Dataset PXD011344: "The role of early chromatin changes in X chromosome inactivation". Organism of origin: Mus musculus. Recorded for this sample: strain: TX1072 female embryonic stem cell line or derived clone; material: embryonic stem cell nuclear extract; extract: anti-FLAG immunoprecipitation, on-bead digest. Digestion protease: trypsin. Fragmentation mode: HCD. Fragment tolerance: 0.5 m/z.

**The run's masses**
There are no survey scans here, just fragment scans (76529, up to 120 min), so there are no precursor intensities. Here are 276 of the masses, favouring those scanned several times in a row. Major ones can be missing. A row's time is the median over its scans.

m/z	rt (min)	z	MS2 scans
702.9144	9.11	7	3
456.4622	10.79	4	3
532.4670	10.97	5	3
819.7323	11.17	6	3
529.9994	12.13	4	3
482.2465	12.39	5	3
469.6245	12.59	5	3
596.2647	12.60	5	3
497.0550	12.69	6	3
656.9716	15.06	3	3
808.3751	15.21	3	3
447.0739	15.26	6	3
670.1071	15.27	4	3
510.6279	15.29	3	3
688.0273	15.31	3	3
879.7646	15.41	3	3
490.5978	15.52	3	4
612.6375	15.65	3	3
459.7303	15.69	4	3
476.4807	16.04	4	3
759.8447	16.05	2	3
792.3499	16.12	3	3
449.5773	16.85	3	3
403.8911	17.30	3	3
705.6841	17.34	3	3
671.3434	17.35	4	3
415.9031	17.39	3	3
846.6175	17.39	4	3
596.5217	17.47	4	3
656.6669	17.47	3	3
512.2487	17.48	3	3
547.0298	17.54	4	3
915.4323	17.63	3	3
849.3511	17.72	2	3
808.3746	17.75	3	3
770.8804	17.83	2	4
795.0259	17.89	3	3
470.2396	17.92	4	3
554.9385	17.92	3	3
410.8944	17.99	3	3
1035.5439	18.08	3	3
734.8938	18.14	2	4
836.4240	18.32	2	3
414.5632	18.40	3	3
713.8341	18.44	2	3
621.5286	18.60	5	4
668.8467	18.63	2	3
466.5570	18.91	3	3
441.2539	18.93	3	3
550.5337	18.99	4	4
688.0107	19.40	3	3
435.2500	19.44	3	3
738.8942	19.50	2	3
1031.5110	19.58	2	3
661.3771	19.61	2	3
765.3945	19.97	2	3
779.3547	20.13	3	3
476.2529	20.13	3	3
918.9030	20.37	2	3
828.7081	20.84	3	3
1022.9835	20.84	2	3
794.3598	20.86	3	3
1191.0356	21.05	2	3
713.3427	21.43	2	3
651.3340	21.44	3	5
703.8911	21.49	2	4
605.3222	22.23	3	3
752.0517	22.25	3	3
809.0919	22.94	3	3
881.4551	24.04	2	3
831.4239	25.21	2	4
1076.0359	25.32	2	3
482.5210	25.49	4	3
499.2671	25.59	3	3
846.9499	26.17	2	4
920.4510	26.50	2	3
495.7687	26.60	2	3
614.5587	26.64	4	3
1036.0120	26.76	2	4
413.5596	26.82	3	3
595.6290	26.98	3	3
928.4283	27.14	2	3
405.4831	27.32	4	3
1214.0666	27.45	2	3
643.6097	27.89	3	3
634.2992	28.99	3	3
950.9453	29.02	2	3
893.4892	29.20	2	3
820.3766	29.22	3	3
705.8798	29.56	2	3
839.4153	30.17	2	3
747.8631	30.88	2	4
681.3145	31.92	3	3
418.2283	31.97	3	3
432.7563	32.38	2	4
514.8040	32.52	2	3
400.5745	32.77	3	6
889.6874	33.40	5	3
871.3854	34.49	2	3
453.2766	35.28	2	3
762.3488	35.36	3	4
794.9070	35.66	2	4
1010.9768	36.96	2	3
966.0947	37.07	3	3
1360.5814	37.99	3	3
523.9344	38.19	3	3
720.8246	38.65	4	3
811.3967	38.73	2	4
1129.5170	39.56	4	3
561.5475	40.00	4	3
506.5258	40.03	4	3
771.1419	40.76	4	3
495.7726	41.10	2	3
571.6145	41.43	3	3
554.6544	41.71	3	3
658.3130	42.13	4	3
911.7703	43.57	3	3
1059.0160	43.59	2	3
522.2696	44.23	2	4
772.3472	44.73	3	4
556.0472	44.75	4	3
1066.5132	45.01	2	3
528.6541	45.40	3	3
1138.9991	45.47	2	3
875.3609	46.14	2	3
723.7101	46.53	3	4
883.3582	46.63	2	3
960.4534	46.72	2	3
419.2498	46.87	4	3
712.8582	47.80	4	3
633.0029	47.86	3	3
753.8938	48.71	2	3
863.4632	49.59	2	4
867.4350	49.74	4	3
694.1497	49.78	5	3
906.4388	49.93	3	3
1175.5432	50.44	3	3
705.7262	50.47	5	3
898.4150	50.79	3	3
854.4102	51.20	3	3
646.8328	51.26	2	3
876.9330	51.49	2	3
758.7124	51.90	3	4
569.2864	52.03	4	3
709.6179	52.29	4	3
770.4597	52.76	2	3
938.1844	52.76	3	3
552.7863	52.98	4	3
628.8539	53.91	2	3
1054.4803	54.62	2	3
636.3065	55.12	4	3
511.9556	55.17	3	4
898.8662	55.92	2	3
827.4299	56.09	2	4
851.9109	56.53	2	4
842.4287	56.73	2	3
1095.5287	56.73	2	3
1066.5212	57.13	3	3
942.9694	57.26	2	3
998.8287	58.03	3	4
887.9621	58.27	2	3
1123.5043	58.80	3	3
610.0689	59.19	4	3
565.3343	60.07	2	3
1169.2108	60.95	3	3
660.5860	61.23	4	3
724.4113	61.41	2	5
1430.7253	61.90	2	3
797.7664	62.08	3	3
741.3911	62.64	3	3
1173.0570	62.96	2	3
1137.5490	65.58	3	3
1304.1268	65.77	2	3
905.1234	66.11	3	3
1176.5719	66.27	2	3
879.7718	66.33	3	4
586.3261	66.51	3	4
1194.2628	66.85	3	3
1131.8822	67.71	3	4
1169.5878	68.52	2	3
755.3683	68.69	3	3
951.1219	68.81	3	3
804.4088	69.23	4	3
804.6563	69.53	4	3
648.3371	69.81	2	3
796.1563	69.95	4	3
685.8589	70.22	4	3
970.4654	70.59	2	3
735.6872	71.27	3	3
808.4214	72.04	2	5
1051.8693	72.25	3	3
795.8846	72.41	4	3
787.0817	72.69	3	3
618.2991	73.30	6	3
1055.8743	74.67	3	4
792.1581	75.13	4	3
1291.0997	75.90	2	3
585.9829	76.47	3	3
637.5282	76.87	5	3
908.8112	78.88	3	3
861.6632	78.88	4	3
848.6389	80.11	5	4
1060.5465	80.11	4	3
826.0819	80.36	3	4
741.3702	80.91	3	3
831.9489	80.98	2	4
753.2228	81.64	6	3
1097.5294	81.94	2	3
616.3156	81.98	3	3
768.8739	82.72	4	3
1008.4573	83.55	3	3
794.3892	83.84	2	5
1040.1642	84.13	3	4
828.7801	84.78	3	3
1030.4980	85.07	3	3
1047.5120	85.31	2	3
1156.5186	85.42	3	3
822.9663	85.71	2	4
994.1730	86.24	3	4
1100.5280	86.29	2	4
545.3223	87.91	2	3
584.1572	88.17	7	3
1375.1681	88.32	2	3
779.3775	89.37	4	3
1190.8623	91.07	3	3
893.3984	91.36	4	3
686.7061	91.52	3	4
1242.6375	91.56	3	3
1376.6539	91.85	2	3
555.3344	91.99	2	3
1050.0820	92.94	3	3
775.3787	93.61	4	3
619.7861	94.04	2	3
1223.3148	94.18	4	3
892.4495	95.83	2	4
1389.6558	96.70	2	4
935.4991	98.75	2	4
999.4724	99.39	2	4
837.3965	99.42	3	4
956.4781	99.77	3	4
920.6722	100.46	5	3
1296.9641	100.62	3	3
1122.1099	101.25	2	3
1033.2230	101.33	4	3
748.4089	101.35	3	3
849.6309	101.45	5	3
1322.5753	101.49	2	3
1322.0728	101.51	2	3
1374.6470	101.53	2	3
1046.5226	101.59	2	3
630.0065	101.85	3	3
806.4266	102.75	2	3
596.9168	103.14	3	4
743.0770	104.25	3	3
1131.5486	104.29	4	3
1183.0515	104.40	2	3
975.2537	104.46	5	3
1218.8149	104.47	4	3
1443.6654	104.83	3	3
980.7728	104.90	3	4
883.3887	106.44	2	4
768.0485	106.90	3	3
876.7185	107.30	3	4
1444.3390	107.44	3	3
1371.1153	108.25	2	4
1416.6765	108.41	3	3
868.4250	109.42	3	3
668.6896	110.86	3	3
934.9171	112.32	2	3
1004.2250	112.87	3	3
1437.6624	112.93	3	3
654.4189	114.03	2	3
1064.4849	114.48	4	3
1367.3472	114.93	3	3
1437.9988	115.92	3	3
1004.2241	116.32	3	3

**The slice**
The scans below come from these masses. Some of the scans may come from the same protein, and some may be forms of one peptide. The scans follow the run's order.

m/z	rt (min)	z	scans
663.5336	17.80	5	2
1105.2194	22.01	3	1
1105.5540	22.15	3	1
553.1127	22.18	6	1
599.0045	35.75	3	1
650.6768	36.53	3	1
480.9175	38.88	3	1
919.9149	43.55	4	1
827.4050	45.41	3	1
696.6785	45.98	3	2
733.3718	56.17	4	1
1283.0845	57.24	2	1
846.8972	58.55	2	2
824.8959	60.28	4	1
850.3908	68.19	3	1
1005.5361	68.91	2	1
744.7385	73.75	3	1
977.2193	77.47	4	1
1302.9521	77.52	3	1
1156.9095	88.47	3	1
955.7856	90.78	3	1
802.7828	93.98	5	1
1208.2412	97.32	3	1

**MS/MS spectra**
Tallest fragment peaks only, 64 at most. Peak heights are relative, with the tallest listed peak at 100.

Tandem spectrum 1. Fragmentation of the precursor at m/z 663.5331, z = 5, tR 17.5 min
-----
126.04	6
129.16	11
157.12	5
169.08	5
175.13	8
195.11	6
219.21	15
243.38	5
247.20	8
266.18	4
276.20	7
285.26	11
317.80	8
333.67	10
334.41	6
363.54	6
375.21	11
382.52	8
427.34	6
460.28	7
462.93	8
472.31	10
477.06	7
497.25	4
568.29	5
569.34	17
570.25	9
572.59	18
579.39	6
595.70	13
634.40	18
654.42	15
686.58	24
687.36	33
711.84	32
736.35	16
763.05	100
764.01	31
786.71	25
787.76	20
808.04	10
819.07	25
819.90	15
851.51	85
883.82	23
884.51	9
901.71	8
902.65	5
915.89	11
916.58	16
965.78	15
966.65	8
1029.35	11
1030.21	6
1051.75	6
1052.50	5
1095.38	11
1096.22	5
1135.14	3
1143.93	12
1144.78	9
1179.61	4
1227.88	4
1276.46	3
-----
Top hit: VFQPPPPPPAPSGDGATEKERGPGGQQPPQHR
Confidence: 99%
From: Neurabin-2 (Ppp1r9b, Q6R891)
Assignments:
175.13,y1 +R
634.40,y5
317.80,y5 2+
901.71,y16 2+
965.78,y18 2+ +GA
1051.75,y20 2+ +GD
1095.38,y21 2+ +S
1143.93,y22 2+ +P
763.05,y22 3+
1227.88,y24 2+ +PA
819.07,y24 3+
883.82,y26 3+ +PP
915.89,y27 3+ +P
247.20,b2 +VF
375.21,b3 +Q
472.31,b4 +P
569.34,b5 +P
285.26,b5 2+
219.21,a2
786.71,y23 3+ or y14 2+

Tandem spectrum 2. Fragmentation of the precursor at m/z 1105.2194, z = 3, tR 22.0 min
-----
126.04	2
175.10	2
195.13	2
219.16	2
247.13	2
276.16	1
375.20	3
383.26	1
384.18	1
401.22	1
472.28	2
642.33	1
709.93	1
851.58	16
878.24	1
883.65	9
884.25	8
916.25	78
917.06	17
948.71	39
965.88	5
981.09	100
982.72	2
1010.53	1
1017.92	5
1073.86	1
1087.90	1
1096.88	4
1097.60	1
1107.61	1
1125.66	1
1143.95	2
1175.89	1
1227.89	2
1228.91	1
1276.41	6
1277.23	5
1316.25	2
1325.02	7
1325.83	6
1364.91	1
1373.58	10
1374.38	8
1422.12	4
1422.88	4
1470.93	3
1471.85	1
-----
Same neutral mass as scan 1, at another charge, but 4 min later. The peaks in common include scan 1's b3, y18 2+, y22 2+, y26 3+ and y27 3+.
Top hit: VFQPPPPPPAPSGDGATEKERGPGGQQPPQHR
Confidence: 90%
From: Neurabin-2 (Ppp1r9b, Q6R891)
Assignments:
965.88,y18 2+
1143.95,y22 2+
1325.02,y26 2+
883.65,y26 3+
1373.58,y27 2+ +P
916.25,y27 3+
1422.12,y28 2+ +P
375.20,b3 +VFQ
219.16,a2

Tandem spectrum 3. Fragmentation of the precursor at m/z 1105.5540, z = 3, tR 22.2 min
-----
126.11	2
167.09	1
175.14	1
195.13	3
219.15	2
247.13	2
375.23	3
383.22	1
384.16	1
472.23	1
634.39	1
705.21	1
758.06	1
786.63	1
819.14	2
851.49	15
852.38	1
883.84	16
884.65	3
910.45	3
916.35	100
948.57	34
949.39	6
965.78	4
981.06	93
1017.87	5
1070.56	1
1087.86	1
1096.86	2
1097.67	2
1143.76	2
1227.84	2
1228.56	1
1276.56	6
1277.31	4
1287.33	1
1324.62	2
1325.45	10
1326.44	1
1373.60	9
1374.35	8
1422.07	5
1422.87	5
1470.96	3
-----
Top hit: VFQPPPPPPAPSGDGATEKERGPGGQQPPQHR via the M+1 peak
Confidence: 35%
Other candidates: VFQPPPPPPAPSGDGATEKERGPGGQ(+0.98)QPPQHR, probability 25%; VFQPPPPPPAPSGDGATEKERGPGGQQ(+0.98)PPQHR, probability 20%
From: Neurabin-2 (Ppp1r9b, Q6R891), if the peptide is right
Assignments (first sequence):
965.78,y18 2+
883.84,y26 3+
1373.60,y27 2+ +P
1422.07,y28 2+ +P
948.57,y28 3+
375.23,b3 +VFQ
219.15,a2

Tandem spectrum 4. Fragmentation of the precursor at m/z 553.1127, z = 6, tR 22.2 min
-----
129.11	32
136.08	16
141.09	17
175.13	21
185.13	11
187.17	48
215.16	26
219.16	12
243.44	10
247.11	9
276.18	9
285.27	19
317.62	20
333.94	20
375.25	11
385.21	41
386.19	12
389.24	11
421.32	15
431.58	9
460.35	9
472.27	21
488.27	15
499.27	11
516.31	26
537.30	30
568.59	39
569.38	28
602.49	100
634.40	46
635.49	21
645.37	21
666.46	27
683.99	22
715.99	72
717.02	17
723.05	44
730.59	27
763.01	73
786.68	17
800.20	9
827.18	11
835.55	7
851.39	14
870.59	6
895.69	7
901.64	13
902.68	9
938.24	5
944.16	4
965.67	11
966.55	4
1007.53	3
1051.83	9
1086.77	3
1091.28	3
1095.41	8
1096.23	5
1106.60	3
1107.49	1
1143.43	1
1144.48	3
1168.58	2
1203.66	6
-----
The same neutral mass as scan 1, in a different charge state, but 5 min later. Shared peaks include scan 1's y1, y5, y5 2+, y16 2+, y18 2+, y20 2+, y21 2+ and y22 3+.
Top hit: VFQPPPPPPAPSGDGATEKERGPGGQQPPQHR
Confidence: 99%
From: Neurabin-2 (Ppp1r9b, Q6R891)
Assignments:
175.13,y1 +R
537.30,y4 +PQH
634.40,y5 +P
317.62,y5 2+
901.64,y16 2+
965.67,y18 2+ +GA
1051.83,y20 2+ +GD
1095.41,y21 2+ +S
730.59,y21 3+
763.01,y22 3+ +P
247.11,b2 +VF
375.25,b3 +Q
472.27,b4 +P
285.27,b5 2+ +P
666.46,b6 +P
1203.66,b25-H2O 2+
219.16,a2
786.68,y23 3+ or y14 2+
635.49,y5 iso1

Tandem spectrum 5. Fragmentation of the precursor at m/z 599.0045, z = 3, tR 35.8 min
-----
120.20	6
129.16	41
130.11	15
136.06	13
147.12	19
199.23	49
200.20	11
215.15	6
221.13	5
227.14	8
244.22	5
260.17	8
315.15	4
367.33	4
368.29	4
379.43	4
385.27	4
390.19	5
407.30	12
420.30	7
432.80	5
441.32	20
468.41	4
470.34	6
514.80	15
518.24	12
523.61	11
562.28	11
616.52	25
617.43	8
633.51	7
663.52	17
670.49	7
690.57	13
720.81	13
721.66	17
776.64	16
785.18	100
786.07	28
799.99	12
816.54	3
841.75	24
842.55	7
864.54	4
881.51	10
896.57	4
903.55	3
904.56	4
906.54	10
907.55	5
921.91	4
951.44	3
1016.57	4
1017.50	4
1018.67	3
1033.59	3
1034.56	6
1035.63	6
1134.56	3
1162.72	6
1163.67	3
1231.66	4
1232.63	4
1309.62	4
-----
Top hit: LIKDYQQKEIEFLK
Confidence: 98%
From: Neurabin-2 (Ppp1r9b, Q6R891)
Assignments:
147.12,y1 +K
260.17,y2 +L
407.30,y3 +F
906.54,y7
1034.56,y8 +Q
1162.72,y9 +Q
663.52,y10 2+ +Y
720.81,y11 2+ +D
785.18,y12 2+ +K
523.61,y12 3+
841.75,y13 2+ +I
227.14,b2 +LI
470.34,b4 +KD
633.51,b5 +Y
129.16,y1-H2O
1016.57,y8-H2O
199.23,a2
518.24,y4-H2O or y8 2+
120.20,F immonium
136.06,Y immonium
907.55,y7 iso1
1163.67,y9 iso1

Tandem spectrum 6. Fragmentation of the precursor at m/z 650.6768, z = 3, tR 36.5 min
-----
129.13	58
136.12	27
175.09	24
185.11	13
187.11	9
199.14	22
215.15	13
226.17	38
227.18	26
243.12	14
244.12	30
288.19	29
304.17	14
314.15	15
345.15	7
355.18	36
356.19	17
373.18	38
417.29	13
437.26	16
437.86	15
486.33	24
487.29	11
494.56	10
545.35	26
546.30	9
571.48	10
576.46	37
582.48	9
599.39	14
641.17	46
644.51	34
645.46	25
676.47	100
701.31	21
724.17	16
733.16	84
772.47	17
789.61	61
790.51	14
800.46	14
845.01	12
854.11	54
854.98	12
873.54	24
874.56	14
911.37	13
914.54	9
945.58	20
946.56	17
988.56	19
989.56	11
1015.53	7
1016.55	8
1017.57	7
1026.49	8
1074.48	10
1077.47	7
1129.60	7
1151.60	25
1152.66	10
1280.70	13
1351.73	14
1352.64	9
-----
Top hit: DKEIIAEYDTQVKEIR
Confidence: 99%
From: SLIT-ROBO Rho GTPase-activating protein 2 (Srgap2, Q91Z67)
Assignments:
175.09,y1 +R
288.19,y2 +I
417.29,y3 +E
545.35,y4 +K
644.51,y5 +V
772.47,y6 +Q
873.54,y7 +T
437.26,y7 2+
988.56,y8 +D
1151.60,y9 +Y
576.46,y9 2+
1280.70,y10 +E
641.17,y10 2+
1351.73,y11 +A
676.47,y11 2+
733.16,y12 2+ +I
789.61,y13 2+ +I
854.11,y14 2+ +E
244.12,b2 +DK
373.18,b3 +E
187.11,b3 2+
599.39,b5 +II
1077.47,b9
845.01,y14-H2O 2+
226.17,b2-H2O
355.18,b3-H2O
345.15,a3
136.12,Y immonium
546.30,y4 iso1
874.56,y7 iso1
989.56,y8 iso1
1152.66,y9 iso1
1352.64,y11 iso1

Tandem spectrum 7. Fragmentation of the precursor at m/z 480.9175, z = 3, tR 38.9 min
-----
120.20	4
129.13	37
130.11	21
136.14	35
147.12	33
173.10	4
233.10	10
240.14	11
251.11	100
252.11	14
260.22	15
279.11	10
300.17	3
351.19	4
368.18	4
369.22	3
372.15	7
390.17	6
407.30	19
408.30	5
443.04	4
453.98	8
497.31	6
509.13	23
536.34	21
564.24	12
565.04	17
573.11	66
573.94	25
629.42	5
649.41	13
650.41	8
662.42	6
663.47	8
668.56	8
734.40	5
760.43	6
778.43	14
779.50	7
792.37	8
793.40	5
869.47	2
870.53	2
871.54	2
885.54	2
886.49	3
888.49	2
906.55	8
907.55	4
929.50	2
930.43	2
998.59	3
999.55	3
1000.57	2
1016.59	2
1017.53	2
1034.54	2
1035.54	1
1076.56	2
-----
Compared with scan 5, this peptide measures about 354.26 Da lighter. Shared peaks include scan 5's y1, y2, y3 and y7. Shifted by that mass: scan 5's b5 to 279.11 (b2 here).
Top hit: DYQQKEIEFLK
Confidence: 99%
From: Neurabin-2 (Ppp1r9b, Q6R891)
Assignments:
147.12,y1 +K
260.22,y2 +L
407.30,y3 +F
536.34,y4 +E
649.41,y5 +I
778.43,y6 +E
906.55,y7 +K
453.98,y7 2+
279.11,b2 +DY
792.37,b6
129.13,y1-H2O
760.43,y6-H2O
573.11,y9-H2O 2+
251.11,a2
120.20,F immonium
136.14,Y immonium
408.30,y3 iso1
779.50,y6 iso1
793.40,b6 iso1
907.55,y7 iso1

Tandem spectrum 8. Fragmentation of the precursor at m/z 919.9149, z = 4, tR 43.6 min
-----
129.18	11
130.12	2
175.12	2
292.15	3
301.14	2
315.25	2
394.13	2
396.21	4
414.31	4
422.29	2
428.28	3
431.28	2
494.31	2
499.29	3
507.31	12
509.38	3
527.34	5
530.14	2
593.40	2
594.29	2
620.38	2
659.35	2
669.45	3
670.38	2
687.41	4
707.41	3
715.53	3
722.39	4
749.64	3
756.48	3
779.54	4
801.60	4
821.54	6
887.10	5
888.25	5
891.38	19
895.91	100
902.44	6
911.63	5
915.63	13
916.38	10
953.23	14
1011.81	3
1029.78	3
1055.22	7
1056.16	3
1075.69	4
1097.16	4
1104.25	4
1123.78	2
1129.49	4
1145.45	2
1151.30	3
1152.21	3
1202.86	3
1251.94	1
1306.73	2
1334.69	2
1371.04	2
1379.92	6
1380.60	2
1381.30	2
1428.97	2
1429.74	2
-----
Top hit: not identified

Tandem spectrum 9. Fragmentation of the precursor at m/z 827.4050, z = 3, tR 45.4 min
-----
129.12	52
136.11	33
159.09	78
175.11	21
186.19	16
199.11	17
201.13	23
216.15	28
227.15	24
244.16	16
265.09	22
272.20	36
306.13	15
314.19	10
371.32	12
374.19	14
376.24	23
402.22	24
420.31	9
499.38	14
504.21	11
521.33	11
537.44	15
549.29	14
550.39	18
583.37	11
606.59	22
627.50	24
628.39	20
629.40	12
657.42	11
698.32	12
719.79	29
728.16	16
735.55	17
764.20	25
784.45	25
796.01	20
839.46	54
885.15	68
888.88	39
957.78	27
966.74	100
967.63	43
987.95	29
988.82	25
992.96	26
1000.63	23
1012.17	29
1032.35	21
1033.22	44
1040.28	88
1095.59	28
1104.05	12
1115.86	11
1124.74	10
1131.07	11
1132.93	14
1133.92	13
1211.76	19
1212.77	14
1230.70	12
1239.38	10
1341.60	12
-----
Top hit: SGAWFYNSGSNTLQQPDQKVPR
Confidence: 99%
From: Regulating synaptic membrane exocytosis protein 2 (Rims2, Q9EQZ7)
Assignments:
175.11,y1 +R
272.20,y2 +P
371.32,y3 +V
186.19,y3 2+
499.38,y4 +K
627.50,y5 +Q
839.46,y7 +PD
420.31,y7 2+
1095.59,y9 +QQ
784.45,y14 2+
885.15,y16 2+ +NS
966.74,y17 2+ +Y
1040.28,y18 2+ +F
216.15,b3 +SGA
402.22,b4 +W
549.29,b5 +F
374.19,a4
521.33,a5
136.11,Y immonium
159.09,W immonium

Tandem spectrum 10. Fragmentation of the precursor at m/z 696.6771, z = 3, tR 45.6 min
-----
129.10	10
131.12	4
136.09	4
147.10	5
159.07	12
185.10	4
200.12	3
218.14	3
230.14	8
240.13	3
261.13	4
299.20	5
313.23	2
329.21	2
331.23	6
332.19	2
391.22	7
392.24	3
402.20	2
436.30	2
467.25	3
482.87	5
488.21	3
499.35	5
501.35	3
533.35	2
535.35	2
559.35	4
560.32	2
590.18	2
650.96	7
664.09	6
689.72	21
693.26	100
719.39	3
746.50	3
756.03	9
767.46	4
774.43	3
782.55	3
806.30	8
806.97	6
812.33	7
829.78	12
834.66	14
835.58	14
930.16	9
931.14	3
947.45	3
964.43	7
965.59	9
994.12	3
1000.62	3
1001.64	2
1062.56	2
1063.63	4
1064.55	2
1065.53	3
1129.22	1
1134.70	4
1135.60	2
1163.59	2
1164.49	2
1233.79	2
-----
Top hit: TGASCPSGGHVADIYLANINK
Confidence: 99%
From: SLIT-ROBO Rho GTPase-activating protein 2 (Srgap2, Q91Z67)
Assignments:
147.10,y1 +K
261.13,y2 +N
488.21,y4 +NI
559.35,y5 +A
835.58,y7 +YL
1063.63,y9 +DI
1134.70,y10 +A
1233.79,y11 +V
834.66,y16 2+
930.16,y18 2+ +SC
965.59,y19 2+ +A
994.12,y20 2+ +G
159.07,b2 +TG
230.14,b3 +A
129.10,y1-H2O
299.20,b4-H2O
402.20,b5-H2O
136.09,Y immonium
1064.55,y9 iso1
1135.60,y10 iso1

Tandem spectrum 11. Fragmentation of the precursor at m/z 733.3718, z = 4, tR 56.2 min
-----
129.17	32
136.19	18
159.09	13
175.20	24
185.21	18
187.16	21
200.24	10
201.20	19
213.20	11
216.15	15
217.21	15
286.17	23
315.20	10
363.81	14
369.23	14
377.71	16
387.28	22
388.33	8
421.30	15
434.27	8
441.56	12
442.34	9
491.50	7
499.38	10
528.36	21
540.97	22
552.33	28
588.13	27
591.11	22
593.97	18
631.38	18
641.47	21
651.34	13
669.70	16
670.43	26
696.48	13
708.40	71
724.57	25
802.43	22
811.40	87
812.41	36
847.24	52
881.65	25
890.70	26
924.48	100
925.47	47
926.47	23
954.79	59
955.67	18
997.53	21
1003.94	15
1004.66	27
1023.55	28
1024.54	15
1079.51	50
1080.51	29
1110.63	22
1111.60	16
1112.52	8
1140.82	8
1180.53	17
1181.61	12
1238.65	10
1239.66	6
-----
Top hit: IREQNLQDIKTAGPQSQVLCGVMMDR
Confidence: 99%
From: Alpha-adducin (Add1, Q9QYC0)
Assignments:
175.20,y1 +R
421.30,y3 +MD
552.33,y4 +M
651.34,y5 +V
708.40,y6 +G
811.40,y7 +C
924.48,y8 +L
1023.55,y9 +V
1238.65,y11 +SQ
802.43,y22 3+
200.24,b3 2+ +IRE
641.47,b5 +QN
377.71,b6 2+ +L
997.53,b8 +QD
1110.63,b9 +I
670.43,b11 2+ +KT
890.70,b16 2+
954.79,b17 2+ +Q
1140.82,b21 2+
499.38,b8 2+ or a4
847.24,b15 2+ or y16 2+
812.41,y7 iso1
925.47,y8 iso1
1024.54,y9 iso1
1111.60,b9 iso1
1239.66,y11 iso1

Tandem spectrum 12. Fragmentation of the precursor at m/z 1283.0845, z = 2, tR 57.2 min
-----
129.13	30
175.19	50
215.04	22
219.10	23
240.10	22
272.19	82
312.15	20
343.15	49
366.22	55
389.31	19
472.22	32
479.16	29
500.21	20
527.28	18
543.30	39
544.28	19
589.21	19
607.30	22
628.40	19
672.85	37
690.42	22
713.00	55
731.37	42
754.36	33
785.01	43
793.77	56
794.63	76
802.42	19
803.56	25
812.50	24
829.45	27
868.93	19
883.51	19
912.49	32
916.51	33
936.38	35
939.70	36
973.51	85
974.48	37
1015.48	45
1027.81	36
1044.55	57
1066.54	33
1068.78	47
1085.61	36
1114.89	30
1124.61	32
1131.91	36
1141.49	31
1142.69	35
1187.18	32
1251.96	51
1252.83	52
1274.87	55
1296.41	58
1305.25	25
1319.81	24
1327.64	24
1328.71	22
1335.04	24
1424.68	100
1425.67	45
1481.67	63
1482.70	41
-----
Top hit: SMFLQM(+15.99)GTTAGPPGEAGGGAGMAEAPR
Confidence: 99%
From: Neurabin-2 (Ppp1r9b, Q6R891)
Assignments:
175.19,y1 +R
272.19,y2 +P
343.15,y3 +A
472.22,y4 +E
543.30,y5 +A
731.37,y7 +GM
802.42,y8 +A
916.51,y10 +GG
973.51,y11 +G
1044.55,y12 +A
1327.64,y15 +PGE
1424.68,y16 +P
713.00,y16 2+
1481.67,y17 +G
219.10,b2 +SM
366.22,b3 +F
479.16,b4 +L
607.30,b5 +Q
754.36,b6 +M(+15.99)
912.49,b8 +GT
1141.49,b11 +TAG
868.93,y20-H2O 2+
589.21,b5-H2O
1066.54,b10-H2O
974.48,y11 iso1
1328.71,y15 iso1
1425.67,y16 iso1
1482.70,y17 iso1

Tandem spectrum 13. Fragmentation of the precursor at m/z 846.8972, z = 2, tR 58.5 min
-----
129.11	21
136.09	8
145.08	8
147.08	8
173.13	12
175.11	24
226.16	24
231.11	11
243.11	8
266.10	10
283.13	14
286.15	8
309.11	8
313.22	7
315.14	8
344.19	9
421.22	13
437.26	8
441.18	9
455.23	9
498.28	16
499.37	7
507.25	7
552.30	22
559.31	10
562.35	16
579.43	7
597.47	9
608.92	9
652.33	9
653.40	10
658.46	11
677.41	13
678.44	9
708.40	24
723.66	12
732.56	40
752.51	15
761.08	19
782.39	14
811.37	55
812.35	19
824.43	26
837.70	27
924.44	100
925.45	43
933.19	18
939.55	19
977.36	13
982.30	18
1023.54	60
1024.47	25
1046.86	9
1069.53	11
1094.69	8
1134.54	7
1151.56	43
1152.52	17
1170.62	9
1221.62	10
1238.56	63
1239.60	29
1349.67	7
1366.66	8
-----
Relative to scan 11, this peptide measures about 1237.68 Da lighter. Shared peaks include that scan's y1, y3, y4, y6, y7, y8, y9 and y11.
Top hit: TAGPQSQVLCGVMMDR
Confidence: 99%
From: Alpha-adducin (Add1, Q9QYC0)
Assignments:
175.11,y1 +R
421.22,y3 +MD
552.30,y4 +M
708.40,y6 +GV
811.37,y7 +C
924.44,y8 +L
1023.54,y9 +V
1151.56,y10 +Q
1238.56,y11 +S
1366.66,y12 +Q
732.56,y13 2+ +P
761.08,y14 2+ +G
173.13,b2 +TA
455.23,b5 +GPQ
1134.54,y10-NH3
1349.67,y12-NH3
309.11,b4-H2O
437.26,b5-H2O
652.33,b7-H2O
653.40,b7-NH3
145.08,a2
812.35,y7 iso1
925.45,y8 iso1
1152.52,y10 iso1
1239.60,y11 iso1

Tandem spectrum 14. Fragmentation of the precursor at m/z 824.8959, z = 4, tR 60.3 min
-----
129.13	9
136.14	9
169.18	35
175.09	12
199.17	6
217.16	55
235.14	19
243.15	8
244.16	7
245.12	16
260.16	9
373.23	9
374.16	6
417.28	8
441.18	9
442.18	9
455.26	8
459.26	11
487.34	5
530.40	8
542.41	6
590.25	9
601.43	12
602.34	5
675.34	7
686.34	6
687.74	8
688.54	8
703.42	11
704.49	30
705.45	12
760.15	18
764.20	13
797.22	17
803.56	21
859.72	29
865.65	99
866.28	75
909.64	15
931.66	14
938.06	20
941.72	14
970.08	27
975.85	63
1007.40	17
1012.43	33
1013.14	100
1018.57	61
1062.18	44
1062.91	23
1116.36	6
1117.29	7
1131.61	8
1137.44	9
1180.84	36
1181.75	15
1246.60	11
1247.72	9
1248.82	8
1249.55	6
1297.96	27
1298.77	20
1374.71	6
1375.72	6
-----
Top hit: IMQNTDPHSQEYVEHLKDEAQVCAIIER
Confidence: 99%
From: Eukaryotic translation initiation factor 3 subunit C (Eif3c, Q8R1B4)
Assignments:
175.09,y1 +R
417.28,y3 +IE
530.40,y4 +I
601.43,y5 +A
704.49,y6 +C
803.56,y7 +V
931.66,y8 +Q
1131.61,y10 +EA
1246.60,y11 +D
1374.71,y12 +K
542.41,y14 3+ +HL
1137.44,y19 2+
1180.84,y20 2+ +S
1249.55,y21 2+ +H
1297.96,y22 2+ +P
975.85,y25 3+ +NTD
1018.57,y26 3+ +Q
1062.18,y27 3+ +M
245.12,b2 +IM
373.23,b3 +Q
487.34,b4 +N
703.42,b6 +TD
1007.40,b9-NH3
217.16,a2
675.34,a6
136.14,Y immonium
602.34,y5 iso1
705.45,y6 iso1
1375.72,y12 iso1

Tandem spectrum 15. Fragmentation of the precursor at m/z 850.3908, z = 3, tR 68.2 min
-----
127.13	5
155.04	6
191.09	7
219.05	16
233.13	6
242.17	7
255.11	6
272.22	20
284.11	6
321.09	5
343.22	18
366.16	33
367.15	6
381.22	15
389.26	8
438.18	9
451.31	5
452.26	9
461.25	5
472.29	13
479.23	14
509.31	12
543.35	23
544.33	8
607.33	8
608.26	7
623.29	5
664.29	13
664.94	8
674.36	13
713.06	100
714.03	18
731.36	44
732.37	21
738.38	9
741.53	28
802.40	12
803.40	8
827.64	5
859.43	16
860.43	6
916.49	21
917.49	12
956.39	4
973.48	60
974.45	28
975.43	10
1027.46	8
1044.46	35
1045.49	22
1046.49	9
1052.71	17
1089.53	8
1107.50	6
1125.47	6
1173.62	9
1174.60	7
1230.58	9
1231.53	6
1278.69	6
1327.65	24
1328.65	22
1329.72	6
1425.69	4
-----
Relative to scan 12, this peptide measures about 16.00 Da lighter. Recurring here: scan 12's y5, y7, y8, y10, y11, y12, y15 and y16 2+. Moved by the same mass: that scan's b6 to 738.38, b11 to 1125.47.
Top hit: SMFLQMGTTAGPPGEAGGGAGMAEAPR
Confidence: 99%
From: Neurabin-2 (Ppp1r9b, Q6R891)
Assignments:
272.22,y2 +PR
343.22,y3 +A
472.29,y4 +E
543.35,y5 +A
674.36,y6 +M
731.36,y7 +G
802.40,y8 +A
859.43,y9 +G
916.49,y10 +G
973.48,y11 +G
1044.46,y12 +A
1173.62,y13 +E
1230.58,y14 +G
1327.65,y15 +P
664.29,y15 2+
713.06,y16 2+ +P
741.53,y17 2+ +G
827.64,y19 2+ +TA
219.05,b2 +SM
366.16,b3 +F
479.23,b4 +L
607.33,b5 +Q
738.38,b6 +M
1125.47,b11
255.11,y2-NH3
956.39,y11-NH3
461.25,b4-H2O
1107.50,b11-H2O
191.09,a2
451.31,a4
367.15,b3 iso1
544.33,y5 iso1
732.37,y7 iso1
860.43,y9 iso1
917.49,y10 iso1
974.45,y11 iso1
1045.49,y12 iso1
1174.60,y13 iso1
1328.65,y15 iso1

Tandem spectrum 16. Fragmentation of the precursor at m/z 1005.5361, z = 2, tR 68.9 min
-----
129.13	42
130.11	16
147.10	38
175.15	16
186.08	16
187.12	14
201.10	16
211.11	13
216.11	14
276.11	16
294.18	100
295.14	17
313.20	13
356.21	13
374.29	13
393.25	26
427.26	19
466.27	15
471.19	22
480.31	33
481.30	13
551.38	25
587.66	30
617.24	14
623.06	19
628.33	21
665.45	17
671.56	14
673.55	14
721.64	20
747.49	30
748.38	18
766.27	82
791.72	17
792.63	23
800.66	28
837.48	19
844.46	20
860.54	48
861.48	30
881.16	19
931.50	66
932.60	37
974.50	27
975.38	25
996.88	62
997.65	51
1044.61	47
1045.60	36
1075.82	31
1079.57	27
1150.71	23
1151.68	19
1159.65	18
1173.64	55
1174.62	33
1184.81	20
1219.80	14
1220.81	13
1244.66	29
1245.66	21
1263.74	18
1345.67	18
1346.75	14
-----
Top hit: ARNEYLLALEATNASVFK
Confidence: 99%
From: SLIT-ROBO Rho GTPase-activating protein 2 (Srgap2, Q91Z67)
Assignments:
147.10,y1 +K
294.18,y2 +F
393.25,y3 +V
480.31,y4 +S
551.38,y5 +A
665.45,y6 +N
766.27,y7 +T
837.48,y8 +A
1079.57,y10 +LE
1150.71,y11 +A
1263.74,y12 +L
471.19,b4
747.49,b6 +YL
860.54,b7 +L
931.50,b8 +A
1044.61,b9 +L
1173.64,b10 +E
1244.66,b11 +A
1345.67,b12 +T
673.55,b12 2+
129.13,y1-H2O
276.11,y2-H2O
211.11,b2-NH3
617.24,b5-NH3
996.88,p-H2O 2+
481.30,y4 iso1
861.48,b7 iso1
932.60,b8 iso1
1045.60,b9 iso1
1151.68,y11 iso1
1174.62,b10 iso1
1346.75,b12 iso1

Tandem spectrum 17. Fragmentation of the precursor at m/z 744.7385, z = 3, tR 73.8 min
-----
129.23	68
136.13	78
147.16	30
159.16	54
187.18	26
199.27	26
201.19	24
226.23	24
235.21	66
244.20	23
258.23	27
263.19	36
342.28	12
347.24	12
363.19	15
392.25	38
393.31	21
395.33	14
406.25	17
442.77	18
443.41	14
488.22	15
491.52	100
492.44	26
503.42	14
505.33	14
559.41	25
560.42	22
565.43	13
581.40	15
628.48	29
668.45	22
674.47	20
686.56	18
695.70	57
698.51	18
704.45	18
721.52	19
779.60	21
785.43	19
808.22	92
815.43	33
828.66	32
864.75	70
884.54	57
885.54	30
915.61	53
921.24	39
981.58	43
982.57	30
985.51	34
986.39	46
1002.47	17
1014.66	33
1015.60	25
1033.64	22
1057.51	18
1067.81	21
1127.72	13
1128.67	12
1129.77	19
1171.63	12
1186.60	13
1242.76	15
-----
Top hit: VYELLGGEEDIVSPTKELIK
Confidence: 99%
From: FYVE, RhoGEF and PH domain-containing protein 1 (Fgd1, P52734)
Assignments:
147.16,y1 +K
187.18,y3 2+ +LI
828.66,y7
915.61,y8 +S
1014.66,y9 +V
1127.72,y10 +I
1242.76,y11 +D
686.56,y12 2+ +E
779.60,y14 2+ +GE
808.22,y15 2+ +G
864.75,y16 2+ +L
921.24,y17 2+ +L
985.51,y18 2+ +E
263.19,b2 +VY
392.25,b3 +E
505.33,b4 +L
129.23,y1-H2O
235.21,a2
704.45,a7
136.13,Y immonium
1015.60,y9 iso1

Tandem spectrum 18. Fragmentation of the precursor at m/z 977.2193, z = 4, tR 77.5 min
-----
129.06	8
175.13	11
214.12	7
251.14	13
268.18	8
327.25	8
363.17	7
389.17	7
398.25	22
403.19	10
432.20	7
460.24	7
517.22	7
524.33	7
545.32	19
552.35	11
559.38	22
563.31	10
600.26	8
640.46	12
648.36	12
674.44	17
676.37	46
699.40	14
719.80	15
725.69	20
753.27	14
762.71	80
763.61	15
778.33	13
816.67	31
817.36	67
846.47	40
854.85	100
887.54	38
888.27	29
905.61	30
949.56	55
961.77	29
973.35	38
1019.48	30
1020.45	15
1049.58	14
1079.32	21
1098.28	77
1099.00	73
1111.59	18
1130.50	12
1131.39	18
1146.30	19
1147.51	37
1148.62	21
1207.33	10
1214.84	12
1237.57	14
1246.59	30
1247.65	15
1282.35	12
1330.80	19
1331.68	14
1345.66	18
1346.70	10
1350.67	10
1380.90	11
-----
Top hit: ASDDWWEGRHNGIDGLIPHQYIVVQDTEDGVVER
Confidence: 99%
From: SLIT-ROBO Rho GTPase-activating protein 2 (Srgap2, Q91Z67)
Assignments:
175.13,y1 +R
403.19,y3 +VE
559.38,y5 +GV
674.44,y6 +D
1019.48,y9 +DTE
1147.51,y10 +Q
1246.59,y11 +V
1345.66,y12 +V
1111.59,y29 3+
389.17,b4
552.35,b9 2+
905.61,b16 2+
961.77,b17 2+ +I
1079.32,b19 2+ +PH
719.80,b19 3+
816.67,b21 3+ +QY
854.85,b22 3+ +I
1330.80,b23 2+ +V
887.54,b23 3+
1130.50,y10-NH3
762.71,b20 3+ or b13 2+
1020.45,y9 iso1
1148.62,y10 iso1
1247.65,y11 iso1
1346.70,y12 iso1

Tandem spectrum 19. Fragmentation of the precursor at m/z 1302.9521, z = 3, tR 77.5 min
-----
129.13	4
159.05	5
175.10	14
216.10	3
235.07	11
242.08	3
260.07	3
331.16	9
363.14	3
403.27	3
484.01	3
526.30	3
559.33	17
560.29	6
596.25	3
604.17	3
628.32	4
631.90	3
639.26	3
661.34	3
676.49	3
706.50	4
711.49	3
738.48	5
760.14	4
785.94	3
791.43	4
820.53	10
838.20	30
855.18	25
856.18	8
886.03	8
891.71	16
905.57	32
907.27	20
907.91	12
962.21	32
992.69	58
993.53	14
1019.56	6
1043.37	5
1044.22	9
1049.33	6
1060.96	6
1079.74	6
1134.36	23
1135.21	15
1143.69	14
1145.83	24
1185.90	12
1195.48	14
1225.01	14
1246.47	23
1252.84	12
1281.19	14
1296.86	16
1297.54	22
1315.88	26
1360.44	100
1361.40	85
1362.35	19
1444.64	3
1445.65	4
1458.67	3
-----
Top hit: ASDDWWEGRHN(+0.98)GIDGLIPHQYIVVQDTEDGVVER
Confidence: 30%
Other candidates: ASDDWWEGRHNGIDGLIPHQ(+0.98)YIVVQDTEDGVVER, probability 5%
From: SLIT-ROBO Rho GTPase-activating protein 2 (Srgap2, Q91Z67), if the peptide is right
Assignments (first sequence):
175.10,y1 +R
403.27,y3 +VE
559.33,y5 +GV
1019.56,y9
1246.47,y11 +VQ
1458.67,y13 +IV
992.69,y17 2+
1049.33,y18 2+ +I
1134.36,y20 2+ +GL
905.57,b16 2+
962.21,b17 2+ +I
1079.74,b19 2+ +PH
1143.69,b20 2+ +Q
1225.01,b21 2+ +Y
1444.64,b25 2+
560.29,y5 iso1

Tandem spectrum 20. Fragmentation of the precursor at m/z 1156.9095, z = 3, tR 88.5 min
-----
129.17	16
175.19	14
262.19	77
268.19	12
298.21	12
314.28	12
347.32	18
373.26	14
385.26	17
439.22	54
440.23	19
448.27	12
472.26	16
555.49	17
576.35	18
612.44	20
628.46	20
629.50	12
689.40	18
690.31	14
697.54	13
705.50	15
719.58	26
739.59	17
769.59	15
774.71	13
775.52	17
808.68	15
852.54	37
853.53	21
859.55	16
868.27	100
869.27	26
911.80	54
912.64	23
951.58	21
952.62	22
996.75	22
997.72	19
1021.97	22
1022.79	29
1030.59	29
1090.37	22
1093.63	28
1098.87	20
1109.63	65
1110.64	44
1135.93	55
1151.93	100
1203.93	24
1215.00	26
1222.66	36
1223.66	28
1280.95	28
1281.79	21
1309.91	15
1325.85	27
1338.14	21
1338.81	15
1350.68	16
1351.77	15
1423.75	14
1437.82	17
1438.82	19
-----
Top hit: FNGSTEALDKLDADAVSPTVSQLSAVFEKADSR
Confidence: 99%
From: Neurabin-2 (Ppp1r9b, Q6R891)
Assignments:
175.19,y1 +R
448.27,y4 +ADS
576.35,y5 +K
705.50,y6 +E
852.54,y7 +F
951.58,y8 +V
1109.63,y10 +SA
555.49,y10 2+
1222.66,y11 +L
1350.68,y12 +Q
1437.82,y13 +S
719.58,y13 2+
911.80,y17 2+
996.75,y19 2+ +AV
1203.93,y23 2+
1021.97,y29 3+
739.59,b14 2+
689.40,b7-H2O
262.19,y2 or b2
868.27,y16 2+ or b17 2+
853.53,y7 iso1
1110.64,y10 iso1
1223.66,y11 iso1
1351.77,y12 iso1

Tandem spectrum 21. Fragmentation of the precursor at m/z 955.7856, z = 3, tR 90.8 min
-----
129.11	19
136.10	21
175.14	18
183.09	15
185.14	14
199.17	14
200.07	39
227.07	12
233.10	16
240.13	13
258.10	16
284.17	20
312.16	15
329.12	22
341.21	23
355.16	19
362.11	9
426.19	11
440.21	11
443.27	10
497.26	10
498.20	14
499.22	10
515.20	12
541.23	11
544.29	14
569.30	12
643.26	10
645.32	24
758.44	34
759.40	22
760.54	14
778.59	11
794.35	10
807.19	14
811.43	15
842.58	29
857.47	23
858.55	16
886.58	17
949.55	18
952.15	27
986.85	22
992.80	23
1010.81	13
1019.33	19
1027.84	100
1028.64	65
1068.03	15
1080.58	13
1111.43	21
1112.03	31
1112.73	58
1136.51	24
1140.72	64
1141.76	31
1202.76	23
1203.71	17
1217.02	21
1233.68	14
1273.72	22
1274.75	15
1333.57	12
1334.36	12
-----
Top hit: AQEADAGPAPWASGPN(+0.98)AACELVLTTMHR
Confidence: 70%
From: Rab11 family-interacting protein 5 (Rab11fip5, Q6ZQ33), if the peptide is right
Assignments:
175.14,y1 +R
312.16,y2 +H
443.27,y3 +M
544.29,y4 +T
645.32,y5 +T
758.44,y6 +L
857.47,y7 +V
1273.72,y11
886.58,y17 2+
1027.84,y19 2+ +PW
1112.03,y21 2+ +PA
1140.72,y22 2+ +G
1233.68,y24 2+ +DA
1333.57,y26 2+ +EA
200.07,b2 +AQ
329.12,b3 +E
515.20,b5 +AD
643.26,b7 +AG
811.43,b9 +PA
426.19,y3-NH3
183.09,b2-NH3
497.26,b5-H2O
498.20,b5-NH3
794.35,b9-NH3
759.40,y6 iso1
858.55,y7 iso1
1274.75,y11 iso1

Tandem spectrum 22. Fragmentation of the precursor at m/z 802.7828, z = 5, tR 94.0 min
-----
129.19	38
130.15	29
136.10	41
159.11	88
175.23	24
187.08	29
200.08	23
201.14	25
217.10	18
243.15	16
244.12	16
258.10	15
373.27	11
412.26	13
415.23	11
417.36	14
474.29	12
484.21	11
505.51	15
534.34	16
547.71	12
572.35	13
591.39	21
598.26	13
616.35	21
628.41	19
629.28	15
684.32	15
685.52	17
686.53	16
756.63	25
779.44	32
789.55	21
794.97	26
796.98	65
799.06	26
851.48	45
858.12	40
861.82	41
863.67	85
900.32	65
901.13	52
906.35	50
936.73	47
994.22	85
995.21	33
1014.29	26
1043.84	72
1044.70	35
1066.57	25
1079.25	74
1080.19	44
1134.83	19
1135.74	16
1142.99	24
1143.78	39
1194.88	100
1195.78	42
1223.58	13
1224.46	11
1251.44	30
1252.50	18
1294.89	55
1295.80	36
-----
Top hit: MEKLEGYWGEAQSLCQAVDEHLRETQAQYQALER
Confidence: 90%
From: Neurabin-2 (Ppp1r9b, Q6R891)
Assignments:
175.23,y1 +R
417.36,y3 +LE
616.35,y5 +QA
779.44,y6 +Y
936.73,y15 2+
994.22,y16 2+ +D
1043.84,y17 2+ +V
1079.25,y18 2+ +A
1142.99,y19 2+ +Q
1194.88,y20 2+ +C
796.98,y20 3+
1251.44,y21 2+ +L
1294.89,y22 2+ +S
906.35,y23 3+ +Q
851.48,b7
547.71,b9 2+ +WG
1223.58,b10 +E
243.15,b2-H2O
484.21,b4-H2O
474.29,a4
1066.57,a9
863.67,b15 2+ or y22 3+
136.10,Y immonium
159.11,W immonium
1224.46,b10 iso1

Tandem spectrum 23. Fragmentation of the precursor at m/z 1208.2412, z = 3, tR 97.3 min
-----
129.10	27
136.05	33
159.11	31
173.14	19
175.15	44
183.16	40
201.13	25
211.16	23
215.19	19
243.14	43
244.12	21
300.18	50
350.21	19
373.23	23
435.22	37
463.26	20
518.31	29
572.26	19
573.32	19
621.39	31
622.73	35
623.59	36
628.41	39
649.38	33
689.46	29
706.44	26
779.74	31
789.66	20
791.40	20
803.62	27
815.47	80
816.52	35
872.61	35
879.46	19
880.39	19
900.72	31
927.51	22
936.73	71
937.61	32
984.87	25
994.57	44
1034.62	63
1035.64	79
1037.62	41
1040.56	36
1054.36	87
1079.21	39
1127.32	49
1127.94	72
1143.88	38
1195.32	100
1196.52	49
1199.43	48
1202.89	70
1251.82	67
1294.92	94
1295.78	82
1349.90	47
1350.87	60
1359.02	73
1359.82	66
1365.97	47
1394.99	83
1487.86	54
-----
Top hit: LEGYWGEAQSLCQAVDEHLRETQAQ(+0.98)YQALER
Confidence: 40%
Other candidates: LEGYWGEAQSLCQAVDEHLRETQ(+0.98)AQYQALER, probability 35%; LEGYWGEAQSLCQAVDEHLRETQAQYQ(+0.98)ALER, probability 5%
From: Neurabin-2 (Ppp1r9b, Q6R891)
Assignments (first sequence):
175.15,y1 +R
872.61,y14 2+
994.57,y16 2+ +DE
1195.32,y20 2+
1251.82,y21 2+ +L
1294.92,y22 2+ +S
1359.02,y23 2+ +Q
1394.99,y24 2+ +A
1487.86,y26 2+ +GE
1054.36,y27 3+ +W
1127.94,y29 3+ +GY
243.14,b2 +LE
300.18,b3 +G
463.26,b4 +Y
649.38,b5 +W
706.44,b6 +G
1034.62,b9 +EAQ
215.19,a2
791.40,y20-H2O 3+ or y20-NH3 3+
1143.88,y19 2+ or b20 2+
136.05,Y immonium
159.11,W immonium

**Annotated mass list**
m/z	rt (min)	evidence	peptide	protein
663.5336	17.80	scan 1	VFQPPPPPPAPSGDGATEKERGPGGQQPPQHR	Ppp1r9b
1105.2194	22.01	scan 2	VFQPPPPPPAPSGDGATEKERGPGGQQPPQHR	Ppp1r9b
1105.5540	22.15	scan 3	VFQPPPPPPAPSGDGATEKERGPGGQQPPQHR via the M+1 peak (only a guess)	Ppp1r9b, if the peptide is right
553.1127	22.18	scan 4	VFQPPPPPPAPSGDGATEKERGPGGQQPPQHR	Ppp1r9b
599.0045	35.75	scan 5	LIKDYQQKEIEFLK	Ppp1r9b
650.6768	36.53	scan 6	DKEIIAEYDTQVKEIR	Srgap2
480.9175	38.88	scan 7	DYQQKEIEFLK	Ppp1r9b
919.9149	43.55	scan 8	unknown	-
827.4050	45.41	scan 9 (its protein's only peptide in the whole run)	SGAWFYNSGSNTLQQPDQKVPR	Rims2 (rests on one peptide)
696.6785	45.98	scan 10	TGASCPSGGHVADIYLANINK	Srgap2
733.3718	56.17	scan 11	IREQNLQDIKTAGPQSQVLCGVMMDR	Add1
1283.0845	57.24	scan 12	SMFLQM(+15.99)GTTAGPPGEAGGGAGMAEAPR	Ppp1r9b
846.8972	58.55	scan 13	TAGPQSQVLCGVMMDR	Add1
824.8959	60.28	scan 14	IMQNTDPHSQEYVEHLKDEAQVCAIIER	Eif3c
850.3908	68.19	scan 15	SMFLQMGTTAGPPGEAGGGAGMAEAPR	Ppp1r9b
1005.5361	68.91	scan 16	ARNEYLLALEATNASVFK	Srgap2
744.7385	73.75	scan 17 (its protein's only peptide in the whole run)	VYELLGGEEDIVSPTKELIK	Fgd1 (rests on one peptide)
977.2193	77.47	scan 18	ASDDWWEGRHNGIDGLIPHQYIVVQDTEDGVVER	Srgap2
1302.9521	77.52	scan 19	ASDDWWEGRHN(+0.98)GIDGLIPHQYIVVQDTEDGVVER (only a guess)	Srgap2, if the peptide is right
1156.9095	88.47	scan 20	FNGSTEALDKLDADAVSPTVSQLSAVFEKADSR	Ppp1r9b
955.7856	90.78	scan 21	AQEADAGPAPWASGPN(+0.98)AACELVLTTMHR (uncertain)	Rab11fip5, if the peptide is right
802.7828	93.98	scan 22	MEKLEGYWGEAQSLCQAVDEHLRETQAQYQALER	Ppp1r9b
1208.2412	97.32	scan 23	LEGYWGEAQSLCQAVDEHLRETQAQ(+0.98)YQALER (site uncertain)	Ppp1r9b

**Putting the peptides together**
- Scans 1, 2, 4, 5, 7, 12, 15, 20, 22 and 23: 7 peptides of Neurabin-2 (Ppp1r9b, Q6R891). These scans cover residues 59-85, 189-221, 250-281, 720-753 and 761-774 of its 817 residues. Scan 3 may belong here too.
- Scans 6, 10, 16 and 18: 4 peptides of SLIT-ROBO Rho GTPase-activating protein 2 (Srgap2, Q91Z67). These scans cover residues 10-25, 249-266, 761-794 and 816-836 of its 1071 residues. Scan 19 may belong here too.
- Scans 11 and 13: 2 peptides of Alpha-adducin (Add1, Q9QYC0). These scans cover residues 506-531 of its 735 residues.